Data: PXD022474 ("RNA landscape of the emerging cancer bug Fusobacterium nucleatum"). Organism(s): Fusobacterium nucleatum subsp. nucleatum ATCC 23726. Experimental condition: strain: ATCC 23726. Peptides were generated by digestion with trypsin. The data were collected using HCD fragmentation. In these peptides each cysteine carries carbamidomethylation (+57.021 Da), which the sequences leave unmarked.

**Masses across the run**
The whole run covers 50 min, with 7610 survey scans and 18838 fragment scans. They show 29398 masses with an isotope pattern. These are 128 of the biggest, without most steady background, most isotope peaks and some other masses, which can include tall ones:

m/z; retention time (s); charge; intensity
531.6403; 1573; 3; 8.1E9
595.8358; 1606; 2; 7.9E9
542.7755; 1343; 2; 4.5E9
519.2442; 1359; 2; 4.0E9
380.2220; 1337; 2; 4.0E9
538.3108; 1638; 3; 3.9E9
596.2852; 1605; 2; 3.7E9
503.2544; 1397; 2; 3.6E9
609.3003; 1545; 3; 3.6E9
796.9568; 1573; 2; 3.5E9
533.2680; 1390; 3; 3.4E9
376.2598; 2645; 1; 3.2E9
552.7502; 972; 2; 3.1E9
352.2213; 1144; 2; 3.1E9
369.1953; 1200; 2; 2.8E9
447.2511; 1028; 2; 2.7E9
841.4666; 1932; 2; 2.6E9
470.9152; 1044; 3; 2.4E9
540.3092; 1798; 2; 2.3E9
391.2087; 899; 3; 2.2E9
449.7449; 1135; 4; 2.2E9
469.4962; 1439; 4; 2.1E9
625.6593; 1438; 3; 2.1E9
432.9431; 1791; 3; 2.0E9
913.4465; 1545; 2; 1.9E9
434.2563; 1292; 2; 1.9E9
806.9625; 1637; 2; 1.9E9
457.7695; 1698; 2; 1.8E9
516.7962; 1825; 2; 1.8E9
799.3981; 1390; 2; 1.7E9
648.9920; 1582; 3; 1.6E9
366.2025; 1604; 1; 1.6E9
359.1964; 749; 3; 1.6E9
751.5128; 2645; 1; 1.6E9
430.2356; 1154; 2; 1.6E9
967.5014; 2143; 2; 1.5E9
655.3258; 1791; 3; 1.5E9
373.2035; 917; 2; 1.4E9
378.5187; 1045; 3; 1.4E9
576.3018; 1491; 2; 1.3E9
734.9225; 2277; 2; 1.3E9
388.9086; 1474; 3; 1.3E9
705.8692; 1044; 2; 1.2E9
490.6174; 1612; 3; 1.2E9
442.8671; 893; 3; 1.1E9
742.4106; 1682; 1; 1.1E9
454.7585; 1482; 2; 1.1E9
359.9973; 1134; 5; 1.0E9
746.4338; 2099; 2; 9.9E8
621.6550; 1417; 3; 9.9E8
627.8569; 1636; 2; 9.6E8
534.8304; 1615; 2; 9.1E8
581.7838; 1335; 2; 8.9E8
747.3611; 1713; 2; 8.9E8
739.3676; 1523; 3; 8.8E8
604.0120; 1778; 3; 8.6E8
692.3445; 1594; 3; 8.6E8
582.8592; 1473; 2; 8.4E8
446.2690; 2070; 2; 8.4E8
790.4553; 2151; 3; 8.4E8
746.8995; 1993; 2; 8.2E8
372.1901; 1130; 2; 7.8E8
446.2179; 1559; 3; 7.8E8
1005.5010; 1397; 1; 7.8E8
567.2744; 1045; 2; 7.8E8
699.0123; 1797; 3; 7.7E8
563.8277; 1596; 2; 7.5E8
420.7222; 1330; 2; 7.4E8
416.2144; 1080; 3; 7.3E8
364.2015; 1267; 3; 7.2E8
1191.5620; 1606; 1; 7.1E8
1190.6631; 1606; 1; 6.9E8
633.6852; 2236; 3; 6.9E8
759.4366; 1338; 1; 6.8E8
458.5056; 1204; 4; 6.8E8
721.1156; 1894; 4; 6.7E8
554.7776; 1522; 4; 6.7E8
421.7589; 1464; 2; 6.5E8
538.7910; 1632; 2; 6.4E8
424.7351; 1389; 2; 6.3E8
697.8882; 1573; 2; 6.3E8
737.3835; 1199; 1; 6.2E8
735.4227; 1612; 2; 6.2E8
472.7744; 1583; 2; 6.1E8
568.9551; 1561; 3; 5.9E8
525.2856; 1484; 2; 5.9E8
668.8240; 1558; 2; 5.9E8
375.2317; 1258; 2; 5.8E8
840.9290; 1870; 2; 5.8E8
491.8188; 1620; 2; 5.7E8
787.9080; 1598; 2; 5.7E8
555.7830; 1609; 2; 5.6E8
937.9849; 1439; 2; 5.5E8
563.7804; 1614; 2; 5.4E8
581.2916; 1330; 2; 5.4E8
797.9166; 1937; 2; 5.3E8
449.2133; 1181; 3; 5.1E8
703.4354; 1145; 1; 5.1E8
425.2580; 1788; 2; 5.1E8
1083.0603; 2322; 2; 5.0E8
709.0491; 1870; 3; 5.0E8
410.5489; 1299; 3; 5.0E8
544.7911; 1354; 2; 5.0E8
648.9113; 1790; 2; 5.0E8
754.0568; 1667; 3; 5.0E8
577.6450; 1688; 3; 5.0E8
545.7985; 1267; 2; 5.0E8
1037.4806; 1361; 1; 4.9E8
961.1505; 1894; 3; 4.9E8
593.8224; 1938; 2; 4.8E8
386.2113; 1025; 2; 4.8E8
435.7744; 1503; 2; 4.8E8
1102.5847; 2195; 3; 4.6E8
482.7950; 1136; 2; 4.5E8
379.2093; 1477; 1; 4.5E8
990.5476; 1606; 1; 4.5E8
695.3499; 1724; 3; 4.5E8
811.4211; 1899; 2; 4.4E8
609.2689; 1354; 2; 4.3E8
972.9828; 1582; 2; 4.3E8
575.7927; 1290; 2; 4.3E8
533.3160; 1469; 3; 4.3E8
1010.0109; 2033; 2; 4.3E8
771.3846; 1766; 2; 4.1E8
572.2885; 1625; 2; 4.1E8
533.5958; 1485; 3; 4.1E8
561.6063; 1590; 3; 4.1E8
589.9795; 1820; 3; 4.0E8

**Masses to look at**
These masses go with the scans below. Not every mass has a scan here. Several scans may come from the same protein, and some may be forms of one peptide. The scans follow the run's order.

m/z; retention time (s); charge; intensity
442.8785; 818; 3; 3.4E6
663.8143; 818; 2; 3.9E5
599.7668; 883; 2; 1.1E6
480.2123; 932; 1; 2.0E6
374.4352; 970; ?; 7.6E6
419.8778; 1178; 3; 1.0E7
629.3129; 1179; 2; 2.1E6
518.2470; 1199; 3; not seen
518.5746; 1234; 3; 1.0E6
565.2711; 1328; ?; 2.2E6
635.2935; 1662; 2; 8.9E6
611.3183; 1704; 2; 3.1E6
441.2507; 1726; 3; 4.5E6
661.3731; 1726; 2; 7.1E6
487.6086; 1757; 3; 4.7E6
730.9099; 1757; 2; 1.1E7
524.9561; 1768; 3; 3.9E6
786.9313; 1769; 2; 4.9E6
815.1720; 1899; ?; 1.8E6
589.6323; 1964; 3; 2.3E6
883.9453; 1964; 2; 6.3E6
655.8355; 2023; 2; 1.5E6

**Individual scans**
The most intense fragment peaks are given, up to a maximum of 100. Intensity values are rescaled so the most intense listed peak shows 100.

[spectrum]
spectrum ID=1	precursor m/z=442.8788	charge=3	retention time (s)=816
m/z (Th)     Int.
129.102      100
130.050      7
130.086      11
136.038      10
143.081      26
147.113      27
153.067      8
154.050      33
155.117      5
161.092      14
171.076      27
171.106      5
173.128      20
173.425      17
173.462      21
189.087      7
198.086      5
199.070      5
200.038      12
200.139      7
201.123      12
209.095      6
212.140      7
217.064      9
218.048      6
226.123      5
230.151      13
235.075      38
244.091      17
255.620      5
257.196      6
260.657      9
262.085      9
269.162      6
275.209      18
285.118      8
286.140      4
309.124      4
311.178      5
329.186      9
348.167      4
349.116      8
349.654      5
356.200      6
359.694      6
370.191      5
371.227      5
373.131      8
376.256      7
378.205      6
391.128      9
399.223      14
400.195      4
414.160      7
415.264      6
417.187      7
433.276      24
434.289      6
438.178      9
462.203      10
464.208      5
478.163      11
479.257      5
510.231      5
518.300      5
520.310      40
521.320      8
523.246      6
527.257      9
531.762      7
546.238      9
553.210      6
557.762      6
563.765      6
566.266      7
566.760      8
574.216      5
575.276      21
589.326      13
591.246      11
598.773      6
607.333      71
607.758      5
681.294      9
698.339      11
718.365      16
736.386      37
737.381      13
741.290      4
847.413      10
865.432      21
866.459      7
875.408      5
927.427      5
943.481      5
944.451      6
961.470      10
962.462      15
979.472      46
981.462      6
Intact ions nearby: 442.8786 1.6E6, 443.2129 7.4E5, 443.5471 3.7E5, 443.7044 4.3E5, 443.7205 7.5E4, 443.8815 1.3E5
Peak labels: 147.113 y1, 275.209 y2, 376.256 y3, 433.276 y4, 520.310 y5, 260.657 y5²⁺, 607.333 y6, 736.386 y7, 865.432 y8, 979.472 y9, 563.765 y10²⁺, 201.123 b2, 462.203 b4, 591.246 b5, 129.102 y1-H2O, 130.086 y1-NH3, 257.196 y2-H2O, 415.264 y4-H2O, 589.326 y6-H2O, 718.365 y7-H2O, 359.694 y7-H2O²⁺, 847.413 y8-H2O, 961.470 y9-H2O, 962.462 y9-NH3, 531.762 y10-CH4SO²⁺, 574.216 b5-NH3, 173.128 a2, 349.116 internal-SM(+15.99)N, 391.128 internal-M(+15.99)NE, 478.163 internal-SM(+15.99)NE
Match: ISM(+15.99)NEESSGTKK
Assignment confidence: 99%
Not ruled out: -
Source protein: ATPase AAA-type core domain-containing protein (HMPREF0397_1131, D5RD46)

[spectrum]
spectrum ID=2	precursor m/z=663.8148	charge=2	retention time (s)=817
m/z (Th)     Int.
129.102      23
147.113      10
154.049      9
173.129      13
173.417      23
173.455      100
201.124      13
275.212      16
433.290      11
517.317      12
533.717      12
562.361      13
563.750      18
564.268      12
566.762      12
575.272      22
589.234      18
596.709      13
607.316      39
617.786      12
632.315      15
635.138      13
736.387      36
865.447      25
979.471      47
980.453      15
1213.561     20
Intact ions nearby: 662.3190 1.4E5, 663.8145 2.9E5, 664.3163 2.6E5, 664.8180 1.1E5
Same neutral mass as scan 1, in a different charge state and at about the same time. Shared peaks include scan 1's b2, y1, y2, y7 and y9.
Peak labels: 147.113 y1, 275.212 y2, 736.387 y7, 979.471 y9, 563.750 y10²⁺, 1213.561 y11, 201.124 b2, 129.102 y1-H2O, 173.129 a2
Match: ISM(+15.99)NEESSGTKK
Assignment confidence: 99%
Not ruled out: -
Source protein: ATPase AAA-type core domain-containing protein (HMPREF0397_1131, D5RD46)

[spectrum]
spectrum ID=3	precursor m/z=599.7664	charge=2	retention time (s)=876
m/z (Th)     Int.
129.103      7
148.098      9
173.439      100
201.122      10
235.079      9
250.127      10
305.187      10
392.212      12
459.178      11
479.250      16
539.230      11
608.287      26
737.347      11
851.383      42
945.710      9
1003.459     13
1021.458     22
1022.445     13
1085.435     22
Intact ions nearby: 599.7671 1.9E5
Against scan 1, this peptide measures about 128.10 Da lighter. Shared peaks include scan 1's b2. Moved by the same mass: that scan's y4 to 305.187 (y3 here), y5 to 392.212 (y4 here), y7 to 608.287 (y6 here), y9 to 851.383 (y8 here).
Peak labels: 305.187 y3, 392.212 y4, 479.250 y5, 608.287 y6, 851.383 y8, 1085.435 y10, 201.122 b2, 129.103 y1-H2O
Match: ISM(+15.99)NEESSGTK
Assignment confidence: 99%
Not ruled out: -
Source protein: ATPase AAA-type core domain-containing protein (HMPREF0397_1131, D5RD46)

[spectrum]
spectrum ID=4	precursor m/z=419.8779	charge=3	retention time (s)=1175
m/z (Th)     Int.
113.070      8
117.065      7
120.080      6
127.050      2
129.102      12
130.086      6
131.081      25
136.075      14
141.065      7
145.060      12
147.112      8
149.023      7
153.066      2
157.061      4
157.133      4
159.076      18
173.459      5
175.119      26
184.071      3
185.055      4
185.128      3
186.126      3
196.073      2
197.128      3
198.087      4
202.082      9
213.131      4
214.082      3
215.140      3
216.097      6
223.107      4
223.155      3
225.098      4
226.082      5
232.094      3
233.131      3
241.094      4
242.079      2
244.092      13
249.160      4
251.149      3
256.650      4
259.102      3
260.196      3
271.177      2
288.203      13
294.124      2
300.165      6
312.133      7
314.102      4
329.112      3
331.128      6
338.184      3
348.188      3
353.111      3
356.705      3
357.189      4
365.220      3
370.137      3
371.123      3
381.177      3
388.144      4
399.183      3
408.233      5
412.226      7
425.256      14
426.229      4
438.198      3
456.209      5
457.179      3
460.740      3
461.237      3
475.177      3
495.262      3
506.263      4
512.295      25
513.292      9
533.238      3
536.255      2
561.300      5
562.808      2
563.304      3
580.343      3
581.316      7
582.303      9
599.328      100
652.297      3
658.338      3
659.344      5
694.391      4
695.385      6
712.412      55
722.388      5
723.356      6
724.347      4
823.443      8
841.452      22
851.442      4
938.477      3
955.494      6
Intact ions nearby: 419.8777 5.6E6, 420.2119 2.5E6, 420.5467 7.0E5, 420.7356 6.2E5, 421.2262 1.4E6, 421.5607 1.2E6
Peak labels: 175.119 y1, 288.203 y2, 425.256 y3, 213.131 y3²⁺, 512.295 y4, 256.650 y4²⁺, 599.328 y5, 300.165 y5²⁺, 712.412 y6, 356.705 y6²⁺, 841.452 y7, 955.494 y8, 159.076 b2, 216.097 b3, 271.177 y2-NH3, 408.233 y3-NH3, 495.262 y4-NH3, 581.316 y5-H2O, 582.303 y5-NH3, 694.391 y6-H2O, 695.385 y6-NH3, 823.443 y7-H2O, 412.226 y7-H2O²⁺, 938.477 y8-NH3, 141.065 b2-H2O, 198.087 b3-H2O, 131.081 a2, 117.065 internal-SG-CO, 127.050 internal-SG-H2O, 145.060 internal-SG, 184.071 internal-SN-H2O, 202.082 internal-SN, 214.082 internal-SGS-H2O, 223.155 internal-HI-CO, 225.098 internal-SH, 226.082 internal-NE-H2O, 232.094 internal-SGS, 241.094 internal-GSN-H2O, 244.092 internal-NE, 251.149 internal-HI, 259.102 internal-GSN, 338.184 internal-SHI, 388.144 internal-GSNE
Match: ASGSNELSSHIR
Assignment confidence: 99%
Not ruled out: -
Source protein: ATPase AAA-type core domain-containing protein (HMPREF0397_1131, D5RD46)

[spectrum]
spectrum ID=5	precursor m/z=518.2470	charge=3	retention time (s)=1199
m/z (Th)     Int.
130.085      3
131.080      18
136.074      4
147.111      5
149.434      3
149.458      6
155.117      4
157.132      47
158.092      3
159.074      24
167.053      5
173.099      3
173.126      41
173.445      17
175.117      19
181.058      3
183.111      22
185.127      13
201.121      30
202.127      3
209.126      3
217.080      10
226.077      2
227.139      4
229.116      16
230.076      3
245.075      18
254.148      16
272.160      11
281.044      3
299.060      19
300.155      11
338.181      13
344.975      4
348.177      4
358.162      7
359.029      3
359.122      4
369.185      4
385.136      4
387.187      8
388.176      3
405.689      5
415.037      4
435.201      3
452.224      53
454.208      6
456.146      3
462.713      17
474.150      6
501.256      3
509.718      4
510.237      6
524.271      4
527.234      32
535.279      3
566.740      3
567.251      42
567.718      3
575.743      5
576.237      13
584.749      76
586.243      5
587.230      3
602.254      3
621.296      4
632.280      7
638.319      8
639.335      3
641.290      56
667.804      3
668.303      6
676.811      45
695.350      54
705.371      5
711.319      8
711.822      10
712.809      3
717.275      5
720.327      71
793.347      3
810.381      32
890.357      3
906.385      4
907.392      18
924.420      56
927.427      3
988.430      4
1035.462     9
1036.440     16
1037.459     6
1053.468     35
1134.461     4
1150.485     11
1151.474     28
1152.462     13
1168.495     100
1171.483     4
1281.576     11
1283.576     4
Peak labels: 175.117 y1, 338.181 y2, 452.224 y3, 567.251 y4, 695.350 y5, 348.177 y5²⁺, 810.381 y6, 405.689 y6²⁺, 924.420 y7, 462.713 y7²⁺, 1053.468 y8, 527.234 y8²⁺, 1168.495 y9, 584.749 y9²⁺, 1281.576 y10, 641.290 y10²⁺, 676.811 y11²⁺, 720.327 y12²⁺, 201.121 b2, 272.160 b3, 158.092 y1-NH3, 435.201 y3-NH3, 793.347 y6-NH3, 907.392 y7-NH3, 454.208 y7-NH3²⁺, 1035.462 y8-H2O, 1036.440 y8-NH3, 1150.485 y9-H2O, 1151.474 y9-NH3, 575.743 y9-H2O²⁺, 576.237 y9-NH3²⁺, 632.280 y10-H2O²⁺, 667.804 y11-H2O²⁺, 668.303 y11-NH3²⁺, 711.319 y12-H2O²⁺, 711.822 y12-NH3²⁺, 183.111 b2-H2O, 254.148 b3-H2O, 173.126 a2, 185.127 internal-AI, 230.076 internal-ND, 300.155 internal-AID, 358.162 internal-IDE, 359.122 internal-DEN, 387.187 internal-SAID, 474.150 internal-DEND, 136.074 immonium Y, 202.127 b2+i
Match: ISAIDENDKDNYR
Assignment confidence: 99%
Not ruled out: -
Source protein: ATPase AAA-type core domain-containing protein (HMPREF0397_1131, D5RD46)

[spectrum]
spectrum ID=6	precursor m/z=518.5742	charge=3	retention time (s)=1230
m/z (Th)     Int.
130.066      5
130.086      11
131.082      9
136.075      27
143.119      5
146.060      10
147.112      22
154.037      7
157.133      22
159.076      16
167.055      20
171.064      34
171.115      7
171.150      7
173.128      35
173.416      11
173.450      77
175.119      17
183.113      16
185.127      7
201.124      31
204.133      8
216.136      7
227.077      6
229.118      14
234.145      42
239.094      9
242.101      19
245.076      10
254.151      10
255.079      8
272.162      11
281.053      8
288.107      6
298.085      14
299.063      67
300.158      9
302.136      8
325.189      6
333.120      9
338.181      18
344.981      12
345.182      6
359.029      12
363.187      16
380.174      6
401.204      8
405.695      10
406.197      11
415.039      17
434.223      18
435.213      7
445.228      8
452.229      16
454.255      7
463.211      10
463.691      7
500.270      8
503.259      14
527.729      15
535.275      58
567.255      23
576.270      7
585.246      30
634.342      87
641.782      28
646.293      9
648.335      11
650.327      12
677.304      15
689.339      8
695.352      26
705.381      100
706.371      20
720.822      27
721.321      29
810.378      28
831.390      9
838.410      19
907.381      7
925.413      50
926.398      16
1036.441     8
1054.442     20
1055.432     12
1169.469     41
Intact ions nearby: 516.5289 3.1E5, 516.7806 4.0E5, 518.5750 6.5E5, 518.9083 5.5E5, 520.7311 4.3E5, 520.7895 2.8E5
Relative to scan 5, this peptide measures about 0.98 Da heavier. The peaks in common include that scan's b3, y1, y2, y3, y4, y5, y6 and y6²⁺. Moved by the same mass, divided by the ion's charge: that scan's y7 to 925.413, y7²⁺ to 463.211, y8 to 1054.442, y8²⁺ to 527.729, y9 to 1169.469.
Peak labels: 175.119 y1, 338.181 y2, 452.229 y3, 567.255 y4, 695.352 y5, 810.378 y6, 405.695 y6²⁺, 925.413 y7, 463.211 y7²⁺, 1054.442 y8, 527.729 y8²⁺, 1169.469 y9, 585.246 y9²⁺, 641.782 y10²⁺, 677.304 y11²⁺, 720.822 y12²⁺, 201.124 b2, 272.162 b3, 500.270 b5, 907.381 y7-H2O, 1036.441 y8-H2O, 183.113 b2-H2O, 254.151 b3-H2O, 173.128 a2, 300.158 internal-AID, 136.075 immonium Y, 721.321 y12²⁺+i
Match: ISAIDEN(+0.98)DKDNYR
Assignment confidence: 99%
Not ruled out: -
Source protein: ATPase AAA-type core domain-containing protein (HMPREF0397_1131, D5RD46)

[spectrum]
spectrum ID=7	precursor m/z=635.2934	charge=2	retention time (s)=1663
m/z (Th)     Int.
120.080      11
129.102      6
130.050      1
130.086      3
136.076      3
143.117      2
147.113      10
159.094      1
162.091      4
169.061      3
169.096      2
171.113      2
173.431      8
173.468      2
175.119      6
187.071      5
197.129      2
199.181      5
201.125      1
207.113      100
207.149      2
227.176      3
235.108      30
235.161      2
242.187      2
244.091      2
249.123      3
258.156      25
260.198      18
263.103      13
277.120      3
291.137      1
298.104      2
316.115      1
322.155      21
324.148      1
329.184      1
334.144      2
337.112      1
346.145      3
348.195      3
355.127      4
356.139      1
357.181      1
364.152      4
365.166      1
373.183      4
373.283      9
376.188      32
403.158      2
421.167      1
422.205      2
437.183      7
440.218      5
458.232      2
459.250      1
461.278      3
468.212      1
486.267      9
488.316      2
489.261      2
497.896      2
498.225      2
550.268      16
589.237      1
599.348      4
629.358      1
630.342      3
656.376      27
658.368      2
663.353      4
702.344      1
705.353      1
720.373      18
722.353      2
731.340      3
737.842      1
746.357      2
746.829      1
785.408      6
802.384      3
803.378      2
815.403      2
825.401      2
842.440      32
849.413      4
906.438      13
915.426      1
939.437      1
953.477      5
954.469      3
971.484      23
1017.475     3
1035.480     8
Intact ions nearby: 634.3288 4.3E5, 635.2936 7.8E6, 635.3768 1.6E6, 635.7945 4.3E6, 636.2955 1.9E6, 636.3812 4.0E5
Peak labels: 175.119 y1, 322.155 y2, 437.183 y3, 550.268 y4, 663.353 y5, 720.373 y6, 849.413 y7, 906.438 y8, 1035.480 y9, 235.108 b2, 364.152 b3, 258.156 y2-CH4SO, 373.183 y3-CH4SO, 486.267 y4-CH4SO, 599.348 y5-CH4SO, 656.376 y6-CH4SO, 842.440 y8-CH4SO, 971.484 y9-CH4SO, 1017.475 y9-H2O, 403.158 b4-H2O, 815.403 b8-H2O, 207.113 a2, 143.117 internal-GI-CO, 169.061 internal-EG-H2O, 171.113 internal-GI, 187.071 internal-EG, 199.181 internal-IL-CO, 227.176 internal-IL, 249.123 internal-FE-CO, 277.120 internal-FE, 298.104 internal-EGE-H2O, 316.115 internal-EGE, 357.181 internal-GEGI, 120.080 immonium F
Match: SFEGEGILDM(+15.99)R
Assignment confidence: 99%
Not ruled out: -
Source protein: ATPase AAA-type core domain-containing protein (HMPREF0397_1131, D5RD46)

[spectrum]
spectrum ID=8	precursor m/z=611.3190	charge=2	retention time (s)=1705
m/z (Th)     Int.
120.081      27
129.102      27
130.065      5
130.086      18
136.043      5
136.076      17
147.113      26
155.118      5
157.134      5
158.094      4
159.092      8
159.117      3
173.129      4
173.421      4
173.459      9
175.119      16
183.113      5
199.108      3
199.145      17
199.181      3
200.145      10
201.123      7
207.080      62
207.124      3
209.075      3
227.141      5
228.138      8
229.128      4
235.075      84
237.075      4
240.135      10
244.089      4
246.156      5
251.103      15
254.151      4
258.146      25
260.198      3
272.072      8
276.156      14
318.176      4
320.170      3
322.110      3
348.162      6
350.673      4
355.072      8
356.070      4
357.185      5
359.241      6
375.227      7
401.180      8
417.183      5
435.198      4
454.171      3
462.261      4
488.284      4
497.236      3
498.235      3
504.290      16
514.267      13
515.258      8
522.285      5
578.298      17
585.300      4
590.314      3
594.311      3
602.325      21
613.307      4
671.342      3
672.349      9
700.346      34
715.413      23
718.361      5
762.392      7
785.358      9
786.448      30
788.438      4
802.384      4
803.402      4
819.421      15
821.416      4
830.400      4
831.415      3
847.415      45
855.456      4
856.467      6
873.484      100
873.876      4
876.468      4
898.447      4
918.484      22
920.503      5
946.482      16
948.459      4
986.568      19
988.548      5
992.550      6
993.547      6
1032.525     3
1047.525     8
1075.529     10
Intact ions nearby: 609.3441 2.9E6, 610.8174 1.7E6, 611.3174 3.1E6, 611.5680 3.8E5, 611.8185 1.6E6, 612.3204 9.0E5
Peak labels: 147.113 y1, 276.156 y2, 375.227 y3, 401.180 b3, 514.267 b4, 700.346 b5, 350.673 b5²⁺, 847.415 b6, 946.482 b7, 1075.529 b8, 129.102 y1-H2O, 130.086 y1-NH3, 258.146 y2-H2O, 504.290 y4-H2O, 1047.525 y8-H2O, 497.236 b4-NH3, 672.349 a5, 819.421 a6, 918.484 a7, 120.081 immonium F, 159.092 immonium W
Match: RDEIWFVEK
Assignment confidence: 98%
Not ruled out: -
Source protein: ATPase AAA-type core domain-containing protein (HMPREF0397_1131, D5RD46)

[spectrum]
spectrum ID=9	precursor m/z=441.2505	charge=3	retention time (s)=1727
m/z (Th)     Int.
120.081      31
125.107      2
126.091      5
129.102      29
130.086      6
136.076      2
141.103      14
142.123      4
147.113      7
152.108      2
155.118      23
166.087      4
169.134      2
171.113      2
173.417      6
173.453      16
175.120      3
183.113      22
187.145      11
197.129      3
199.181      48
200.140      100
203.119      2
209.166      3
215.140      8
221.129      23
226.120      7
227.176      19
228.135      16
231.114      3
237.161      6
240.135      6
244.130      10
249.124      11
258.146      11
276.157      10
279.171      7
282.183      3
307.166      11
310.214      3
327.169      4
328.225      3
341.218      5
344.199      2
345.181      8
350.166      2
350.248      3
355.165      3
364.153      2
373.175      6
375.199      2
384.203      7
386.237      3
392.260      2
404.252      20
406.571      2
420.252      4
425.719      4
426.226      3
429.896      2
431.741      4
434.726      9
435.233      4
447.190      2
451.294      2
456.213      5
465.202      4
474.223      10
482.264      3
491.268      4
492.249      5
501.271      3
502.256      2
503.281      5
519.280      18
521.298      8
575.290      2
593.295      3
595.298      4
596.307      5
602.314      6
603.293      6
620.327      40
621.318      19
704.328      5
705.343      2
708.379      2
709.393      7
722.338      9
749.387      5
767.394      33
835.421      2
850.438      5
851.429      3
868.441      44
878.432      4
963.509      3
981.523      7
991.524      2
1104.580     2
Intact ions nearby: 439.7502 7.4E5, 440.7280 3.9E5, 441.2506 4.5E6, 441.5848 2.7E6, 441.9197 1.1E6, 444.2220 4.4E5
Peak labels: 147.113 y1, 276.157 y2, 404.252 y3, 519.280 y4, 620.327 y5, 767.394 y6, 384.203 y6²⁺, 868.441 y7, 434.726 y7²⁺, 981.523 y8, 491.268 y8²⁺, 228.135 b2, 341.218 b3, 129.102 y1-H2O, 130.086 y1-NH3, 258.146 y2-H2O, 386.237 y3-H2O, 501.271 y4-H2O, 502.256 y4-NH3, 602.314 y5-H2O, 603.293 y5-NH3, 749.387 y6-H2O, 375.199 y6-H2O²⁺, 850.438 y7-H2O, 851.429 y7-NH3, 425.719 y7-H2O²⁺, 963.509 y8-H2O, 482.264 y8-H2O²⁺, 200.140 a2, 187.145 internal-LT-CO, 197.129 internal-LT-H2O, 199.181 internal-IL-CO, 215.140 internal-LT, 221.129 internal-TF-CO, 227.176 internal-IL, 231.114 internal-TF-H2O, 244.130 internal-DK, 249.124 internal-TF, 310.214 internal-LLT-H2O, 327.169 internal-TDK-H2O, 328.225 internal-LLT, 345.181 internal-TDK, 355.165 internal-DKE-H2O, 364.153 internal-FTD, 373.175 internal-DKE, 465.202 internal-TFTD, 474.223 internal-TDKE, 492.249 internal-FTDK, 120.081 immonium F
Match: NILLTFTDKEK
Assignment confidence: 99%
Not ruled out: -
Source protein: ATPase AAA-type core domain-containing protein (HMPREF0397_1131, D5RD46)

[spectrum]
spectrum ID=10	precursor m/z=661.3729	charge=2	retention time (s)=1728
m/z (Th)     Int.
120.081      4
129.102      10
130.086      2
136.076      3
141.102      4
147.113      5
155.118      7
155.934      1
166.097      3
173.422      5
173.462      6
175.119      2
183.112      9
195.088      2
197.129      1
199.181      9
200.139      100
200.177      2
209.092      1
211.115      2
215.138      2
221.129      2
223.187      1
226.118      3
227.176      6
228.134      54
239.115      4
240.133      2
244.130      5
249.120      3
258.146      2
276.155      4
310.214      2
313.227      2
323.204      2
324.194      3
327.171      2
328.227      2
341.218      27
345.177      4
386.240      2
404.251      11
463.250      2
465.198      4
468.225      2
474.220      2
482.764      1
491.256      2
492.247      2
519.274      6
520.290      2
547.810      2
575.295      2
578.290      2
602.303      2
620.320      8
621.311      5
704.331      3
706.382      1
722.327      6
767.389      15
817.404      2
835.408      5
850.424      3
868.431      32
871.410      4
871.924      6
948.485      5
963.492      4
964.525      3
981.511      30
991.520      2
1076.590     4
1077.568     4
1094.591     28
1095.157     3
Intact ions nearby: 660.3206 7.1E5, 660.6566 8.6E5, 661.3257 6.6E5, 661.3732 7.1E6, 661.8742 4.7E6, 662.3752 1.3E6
The same neutral mass as scan 9, in a different charge state and at about the same time. The peaks in common include that scan's y1, y2, y3, y4, y5, y6, y7 and y8.
Peak labels: 147.113 y1, 276.155 y2, 404.251 y3, 519.274 y4, 620.320 y5, 767.389 y6, 868.431 y7, 981.511 y8, 1094.591 y9, 547.810 y9²⁺, 228.134 b2, 341.218 b3, 129.102 y1-H2O, 130.086 y1-NH3, 258.146 y2-H2O, 386.240 y3-H2O, 602.303 y5-H2O, 850.424 y7-H2O, 1076.590 y9-H2O, 1077.568 y9-NH3, 323.204 b3-H2O, 324.194 b3-NH3, 200.139 a2, 313.227 a3, 197.129 internal-LT-H2O, 199.181 internal-IL-CO, 215.138 internal-LT, 221.129 internal-TF-CO, 227.176 internal-IL, 244.130 internal-DK, 249.120 internal-TF, 345.177 internal-TDK, 463.250 internal-LTFT, 465.198 internal-TFTD, 474.220 internal-TDKE, 120.081 immonium F
Match: NILLTFTDKEK
Assignment confidence: 99%
Not ruled out: -
Source protein: ATPase AAA-type core domain-containing protein (HMPREF0397_1131, D5RD46)

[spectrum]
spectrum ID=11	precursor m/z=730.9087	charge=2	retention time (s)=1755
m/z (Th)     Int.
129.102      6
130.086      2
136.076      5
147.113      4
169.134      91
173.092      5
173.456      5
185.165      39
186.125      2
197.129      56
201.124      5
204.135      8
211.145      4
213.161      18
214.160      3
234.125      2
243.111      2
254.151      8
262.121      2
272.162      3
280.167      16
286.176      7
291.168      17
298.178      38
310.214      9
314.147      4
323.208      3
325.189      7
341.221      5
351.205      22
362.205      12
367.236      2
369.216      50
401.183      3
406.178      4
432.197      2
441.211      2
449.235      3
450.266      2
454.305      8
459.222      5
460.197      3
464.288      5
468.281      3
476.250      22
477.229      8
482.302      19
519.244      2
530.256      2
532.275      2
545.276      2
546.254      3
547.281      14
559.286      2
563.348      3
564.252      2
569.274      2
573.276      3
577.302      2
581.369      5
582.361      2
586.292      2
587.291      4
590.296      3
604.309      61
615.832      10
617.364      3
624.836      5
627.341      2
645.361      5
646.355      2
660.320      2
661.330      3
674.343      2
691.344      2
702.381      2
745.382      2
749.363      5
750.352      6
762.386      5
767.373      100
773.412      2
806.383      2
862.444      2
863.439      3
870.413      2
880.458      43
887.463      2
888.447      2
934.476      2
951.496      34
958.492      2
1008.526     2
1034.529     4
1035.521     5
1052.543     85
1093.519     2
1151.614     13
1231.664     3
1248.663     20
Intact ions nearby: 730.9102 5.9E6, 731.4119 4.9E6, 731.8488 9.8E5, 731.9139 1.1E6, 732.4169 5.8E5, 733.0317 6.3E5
Peak labels: 147.113 y1, 204.135 y2, 291.168 y3, 362.205 y4, 476.250 y5, 547.281 y6, 604.309 y7, 767.373 y8, 880.458 y9, 951.496 y10, 1052.543 y11, 1151.614 y12, 1248.663 y13, 624.836 y13²⁺, 213.161 b2, 310.214 b3, 581.369 b6, 129.102 y1-H2O, 130.086 y1-NH3, 186.125 y2-H2O, 459.222 y5-NH3, 530.256 y6-NH3, 586.292 y7-H2O, 749.363 y8-H2O, 750.352 y8-NH3, 862.444 y9-H2O, 934.476 y10-NH3, 1034.529 y11-H2O, 1035.521 y11-NH3, 615.832 y13-H2O²⁺, 185.165 a2, 169.134 internal-PV-CO, 173.092 internal-TA, 197.129 internal-PV, 201.124 internal-VT, 211.145 internal-LP, 243.111 internal-GAN, 254.151 internal-VTA-H2O, 272.162 internal-VTA, 280.167 internal-PVT-H2O, 286.176 internal-TAI, 298.178 internal-PVT, 314.147 internal-GANA, 369.216 internal-PVTA, 482.302 internal-PVTAI, 645.361 internal-PVTAIY, 136.076 immonium Y
Match: VLPVTAIYGANASGK
Assignment confidence: 99%
Not ruled out: -
Source protein: ATPase AAA-type core domain-containing protein (HMPREF0397_1131, D5RD46)

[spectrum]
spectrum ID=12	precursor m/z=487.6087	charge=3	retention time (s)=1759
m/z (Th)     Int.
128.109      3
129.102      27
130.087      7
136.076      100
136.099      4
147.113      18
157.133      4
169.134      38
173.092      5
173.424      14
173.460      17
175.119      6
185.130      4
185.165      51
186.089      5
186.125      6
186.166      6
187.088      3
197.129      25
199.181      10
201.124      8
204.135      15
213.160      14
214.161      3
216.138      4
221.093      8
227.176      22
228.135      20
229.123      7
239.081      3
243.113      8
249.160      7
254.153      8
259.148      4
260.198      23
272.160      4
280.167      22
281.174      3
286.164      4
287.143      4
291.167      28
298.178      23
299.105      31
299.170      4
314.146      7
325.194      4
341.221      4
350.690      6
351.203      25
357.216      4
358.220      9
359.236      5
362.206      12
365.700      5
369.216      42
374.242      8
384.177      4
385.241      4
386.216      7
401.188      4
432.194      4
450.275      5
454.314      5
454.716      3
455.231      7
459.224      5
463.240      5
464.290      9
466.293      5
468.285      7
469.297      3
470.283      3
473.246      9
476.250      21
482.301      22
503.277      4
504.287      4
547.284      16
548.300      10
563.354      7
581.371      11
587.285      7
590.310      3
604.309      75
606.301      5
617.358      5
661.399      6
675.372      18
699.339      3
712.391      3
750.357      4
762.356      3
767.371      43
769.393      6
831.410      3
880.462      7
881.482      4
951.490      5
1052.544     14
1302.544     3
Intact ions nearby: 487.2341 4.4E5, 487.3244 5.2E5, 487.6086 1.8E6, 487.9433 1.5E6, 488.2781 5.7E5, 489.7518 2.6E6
The same neutral mass as scan 11, at another charge and at about the same time. The peaks in common include scan 11's y4, y5, y6, y7, y8, y9, y10 and y11.
Peak labels: 147.113 y1, 204.135 y2, 291.167 y3, 362.206 y4, 476.250 y5, 547.284 y6, 604.309 y7, 767.371 y8, 880.462 y9, 951.490 y10, 1052.544 y11, 213.160 b2, 581.371 b6, 129.102 y1-H2O, 130.087 y1-NH3, 186.125 y2-H2O, 173.092 y4-NH3²⁺, 459.224 y5-NH3, 587.285 y7-NH3, 750.357 y8-NH3, 563.354 b6-H2O, 185.165 a2, 254.153 internal-VTA-H2O, 272.160 internal-VTA, 280.167 internal-PVT-H2O, 298.178 internal-PVT, 314.146 internal-GANA, 369.216 internal-PVTA, 482.301 internal-PVTAI, 136.076 immonium Y, 214.161 b2+i
Match: VLPVTAIYGANASGK
Assignment confidence: 99%
Not ruled out: -
Source protein: ATPase AAA-type core domain-containing protein (HMPREF0397_1131, D5RD46)

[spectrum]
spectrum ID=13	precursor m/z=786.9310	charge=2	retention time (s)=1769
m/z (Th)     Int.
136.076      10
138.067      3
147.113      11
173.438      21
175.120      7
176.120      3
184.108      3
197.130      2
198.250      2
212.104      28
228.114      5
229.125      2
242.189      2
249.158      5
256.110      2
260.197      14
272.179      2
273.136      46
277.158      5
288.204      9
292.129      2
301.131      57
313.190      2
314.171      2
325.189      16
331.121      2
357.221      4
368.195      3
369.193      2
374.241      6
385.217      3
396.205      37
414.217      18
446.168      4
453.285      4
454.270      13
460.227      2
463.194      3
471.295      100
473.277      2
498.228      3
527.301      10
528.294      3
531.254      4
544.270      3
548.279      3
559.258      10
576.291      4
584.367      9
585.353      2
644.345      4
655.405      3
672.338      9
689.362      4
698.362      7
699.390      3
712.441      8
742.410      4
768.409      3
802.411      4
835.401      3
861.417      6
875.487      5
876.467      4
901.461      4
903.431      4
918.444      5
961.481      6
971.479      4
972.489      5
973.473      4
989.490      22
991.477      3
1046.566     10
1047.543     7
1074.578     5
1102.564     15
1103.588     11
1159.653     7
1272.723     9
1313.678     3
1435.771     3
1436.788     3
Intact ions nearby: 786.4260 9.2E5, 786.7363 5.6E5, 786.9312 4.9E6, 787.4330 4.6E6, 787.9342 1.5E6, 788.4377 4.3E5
Peak labels: 147.113 y1, 260.197 y2, 374.241 y3, 471.295 y4, 584.367 y5, 655.405 y6, 712.441 y7, 875.487 y8, 1046.566 y10, 1159.653 y11, 1272.723 y12, 1435.771 y13, 301.131 b2, 414.217 b3, 527.301 b4, 698.362 b6, 861.417 b7, 918.444 b8, 989.490 b9, 1102.564 b10, 1313.678 b12, 453.285 y4-H2O, 454.270 y4-NH3, 396.205 b3-H2O, 971.479 b9-H2O, 273.136 a2, 1074.578 a10, 184.108 internal-PN-CO, 212.104 internal-PN, 292.129 internal-YGA, 325.189 internal-IPN, 136.076 immonium Y
Match: HYLLGNYGAIPNLK
Assignment confidence: 99%
Not ruled out: -
Source protein: ATPase AAA-type core domain-containing protein (HMPREF0397_1131, D5RD46)

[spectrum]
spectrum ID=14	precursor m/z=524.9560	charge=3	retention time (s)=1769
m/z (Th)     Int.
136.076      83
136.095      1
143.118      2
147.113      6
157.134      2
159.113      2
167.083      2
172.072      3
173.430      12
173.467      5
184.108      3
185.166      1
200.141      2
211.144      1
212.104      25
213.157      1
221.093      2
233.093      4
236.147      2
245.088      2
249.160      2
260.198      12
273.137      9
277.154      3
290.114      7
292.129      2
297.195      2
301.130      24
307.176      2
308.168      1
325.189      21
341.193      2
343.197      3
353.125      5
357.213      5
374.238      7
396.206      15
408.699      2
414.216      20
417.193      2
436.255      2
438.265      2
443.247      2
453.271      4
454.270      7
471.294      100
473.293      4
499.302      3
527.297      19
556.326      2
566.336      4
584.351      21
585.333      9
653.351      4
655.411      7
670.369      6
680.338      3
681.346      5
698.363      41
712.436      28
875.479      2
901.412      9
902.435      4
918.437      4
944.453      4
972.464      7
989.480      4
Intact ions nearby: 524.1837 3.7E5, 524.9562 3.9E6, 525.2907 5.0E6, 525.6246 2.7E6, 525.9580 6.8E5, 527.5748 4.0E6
Same neutral mass as scan 13, in a different charge state and at about the same time. Shared peaks include that scan's b8, b9, y1, y2, y3, y4, y6 and y7.
Peak labels: 147.113 y1, 260.198 y2, 374.238 y3, 471.294 y4, 236.147 y4²⁺, 655.411 y6, 712.436 y7, 301.130 b2, 414.216 b3, 527.297 b4, 698.363 b6, 918.437 b8, 989.480 b9, 357.213 y3-NH3, 454.270 y4-NH3, 396.206 b3-H2O, 680.338 b6-H2O, 681.346 b6-NH3, 901.412 b8-NH3, 972.464 b9-NH3, 273.137 a2, 499.302 a4, 670.369 a6, 172.072 internal-GN, 184.108 internal-PN-CO, 211.144 internal-IP, 212.104 internal-PN, 221.093 internal-YG, 249.160 internal-YL-CO, 277.154 internal-YL, 292.129 internal-YGA, 325.189 internal-IPN, 136.076 immonium Y
Match: HYLLGNYGAIPNLK
Assignment confidence: 99%
Not ruled out: -
Source protein: ATPase AAA-type core domain-containing protein (HMPREF0397_1131, D5RD46)

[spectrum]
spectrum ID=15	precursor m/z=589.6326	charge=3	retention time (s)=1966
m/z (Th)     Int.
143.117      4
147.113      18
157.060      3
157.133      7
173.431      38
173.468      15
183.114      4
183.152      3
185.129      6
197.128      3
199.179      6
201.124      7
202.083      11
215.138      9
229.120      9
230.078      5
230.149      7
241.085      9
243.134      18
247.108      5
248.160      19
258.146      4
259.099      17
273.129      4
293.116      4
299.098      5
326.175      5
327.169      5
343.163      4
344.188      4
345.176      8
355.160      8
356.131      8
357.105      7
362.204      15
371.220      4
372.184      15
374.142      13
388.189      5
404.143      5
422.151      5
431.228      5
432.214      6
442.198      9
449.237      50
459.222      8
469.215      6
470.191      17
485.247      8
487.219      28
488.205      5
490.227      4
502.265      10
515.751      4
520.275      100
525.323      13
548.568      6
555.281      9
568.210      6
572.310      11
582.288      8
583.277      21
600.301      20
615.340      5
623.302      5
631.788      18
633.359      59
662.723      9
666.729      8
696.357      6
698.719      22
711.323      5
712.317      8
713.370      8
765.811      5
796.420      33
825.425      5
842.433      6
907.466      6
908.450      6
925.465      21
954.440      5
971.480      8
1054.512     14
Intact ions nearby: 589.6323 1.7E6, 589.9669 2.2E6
Peak labels: 147.113 y1, 248.160 y2, 362.204 y3, 449.237 y4, 520.275 y5, 633.359 y6, 796.420 y7, 925.465 y8, 1054.512 y9, 229.120 b2, 343.163 b3, 487.219 b5, 600.301 b6, 842.433 b8, 971.480 b9, 230.149 y2-H2O, 344.188 y3-H2O, 345.176 y3-NH3, 431.228 y4-H2O, 432.214 y4-NH3, 502.265 y5-H2O, 615.340 y6-H2O, 907.466 y8-H2O, 908.450 y8-NH3, 470.191 b5-NH3, 582.288 b6-H2O, 583.277 b6-NH3, 696.357 b7-NH3, 954.440 b9-NH3, 201.124 a2, 459.222 a5, 572.310 a6, 157.133 internal-LA-CO, 185.129 internal-LA, 202.083 internal-NS, 230.078 internal-DN, 243.134 internal-LE, 258.146 internal-SGI, 293.116 internal-EY
Match: IDNSGILEEYLASNTK
Assignment confidence: 99%
Not ruled out: -
Source protein: ATPase AAA-type core domain-containing protein (HMPREF0397_1131, D5RD46)

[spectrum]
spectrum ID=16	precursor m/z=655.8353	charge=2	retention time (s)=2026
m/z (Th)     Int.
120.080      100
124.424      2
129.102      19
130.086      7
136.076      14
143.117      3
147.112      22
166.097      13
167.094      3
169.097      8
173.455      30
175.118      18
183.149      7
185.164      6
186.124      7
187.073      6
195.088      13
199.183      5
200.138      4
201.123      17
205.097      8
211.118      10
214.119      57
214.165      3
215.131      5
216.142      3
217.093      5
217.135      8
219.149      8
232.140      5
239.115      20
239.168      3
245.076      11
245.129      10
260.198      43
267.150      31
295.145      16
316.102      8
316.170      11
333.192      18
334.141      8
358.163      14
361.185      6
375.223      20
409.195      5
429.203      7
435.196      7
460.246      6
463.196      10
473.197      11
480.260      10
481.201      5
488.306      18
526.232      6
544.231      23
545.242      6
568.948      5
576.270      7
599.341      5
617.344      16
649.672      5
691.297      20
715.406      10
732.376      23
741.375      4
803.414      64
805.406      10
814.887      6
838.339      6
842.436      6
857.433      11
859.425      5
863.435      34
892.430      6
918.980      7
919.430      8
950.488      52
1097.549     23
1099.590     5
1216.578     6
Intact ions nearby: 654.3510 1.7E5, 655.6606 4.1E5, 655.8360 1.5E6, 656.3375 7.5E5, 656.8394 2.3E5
Peak labels: 147.112 y1, 260.198 y2, 375.223 y3, 488.306 y4, 617.344 y5, 732.376 y6, 803.414 y7, 950.488 y8, 1097.549 y9, 214.119 b3, 361.185 b4, 129.102 y1-H2O, 130.086 y1-NH3, 599.341 y5-H2O, 186.124 a3, 333.192 a4, 187.073 internal-AD, 245.076 internal-DE, 267.150 internal-FF-CO, 295.145 internal-FF, 334.141 internal-FAD, 358.163 internal-DEL, 120.080 immonium F
Match: GGVFFADELDIK
Assignment confidence: 99%
Not ruled out: -
Source protein: ATPase AAA-type core domain-containing protein (HMPREF0397_1131, D5RD46)

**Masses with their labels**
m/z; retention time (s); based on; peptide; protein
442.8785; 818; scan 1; ISM(+15.99)NEESSGTKK; ATPase AAA-type core domain-containing protein (D5RD46)
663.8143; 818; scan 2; ISM(+15.99)NEESSGTKK; ATPase AAA-type core domain-containing protein (D5RD46)
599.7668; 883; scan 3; ISM(+15.99)NEESSGTK; ATPase AAA-type core domain-containing protein (D5RD46)
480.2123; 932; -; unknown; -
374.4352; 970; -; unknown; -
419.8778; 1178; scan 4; ASGSNELSSHIR; ATPase AAA-type core domain-containing protein (D5RD46)
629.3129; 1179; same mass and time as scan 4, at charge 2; ASGSNELSSHIR; ATPase AAA-type core domain-containing protein (D5RD46)
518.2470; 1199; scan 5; ISAIDENDKDNYR; ATPase AAA-type core domain-containing protein (D5RD46)
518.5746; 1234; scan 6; ISAIDEN(+0.98)DKDNYR; ATPase AAA-type core domain-containing protein (D5RD46)
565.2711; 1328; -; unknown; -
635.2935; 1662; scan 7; SFEGEGILDM(+15.99)R; ATPase AAA-type core domain-containing protein (D5RD46)
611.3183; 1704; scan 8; RDEIWFVEK; ATPase AAA-type core domain-containing protein (D5RD46)
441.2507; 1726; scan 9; NILLTFTDKEK; ATPase AAA-type core domain-containing protein (D5RD46)
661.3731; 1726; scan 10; NILLTFTDKEK; ATPase AAA-type core domain-containing protein (D5RD46)
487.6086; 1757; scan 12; VLPVTAIYGANASGK; ATPase AAA-type core domain-containing protein (D5RD46)
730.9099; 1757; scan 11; VLPVTAIYGANASGK; ATPase AAA-type core domain-containing protein (D5RD46)
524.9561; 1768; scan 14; HYLLGNYGAIPNLK; ATPase AAA-type core domain-containing protein (D5RD46)
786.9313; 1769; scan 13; HYLLGNYGAIPNLK; ATPase AAA-type core domain-containing protein (D5RD46)
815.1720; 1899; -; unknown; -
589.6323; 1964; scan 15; IDNSGILEEYLASNTK; ATPase AAA-type core domain-containing protein (D5RD46)
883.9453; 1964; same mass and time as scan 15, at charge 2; IDNSGILEEYLASNTK; ATPase AAA-type core domain-containing protein (D5RD46)
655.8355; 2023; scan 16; GGVFFADELDIK; ATPase AAA-type core domain-containing protein (D5RD46)

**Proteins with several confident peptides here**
- Scans 1, 2, 3, 4, 5, 6, 7, 8, 9, 10, 11, 12, 13, 14, 15 and 16: 11 peptides of ATPase AAA-type core domain-containing protein (HMPREF0397_1131, D5RD46). These scans cover residues 12-34, 41-55, 124-139, 256-268, 284-295, 310-321, 329-339, 363-371 and 401-414 of its 420 residues.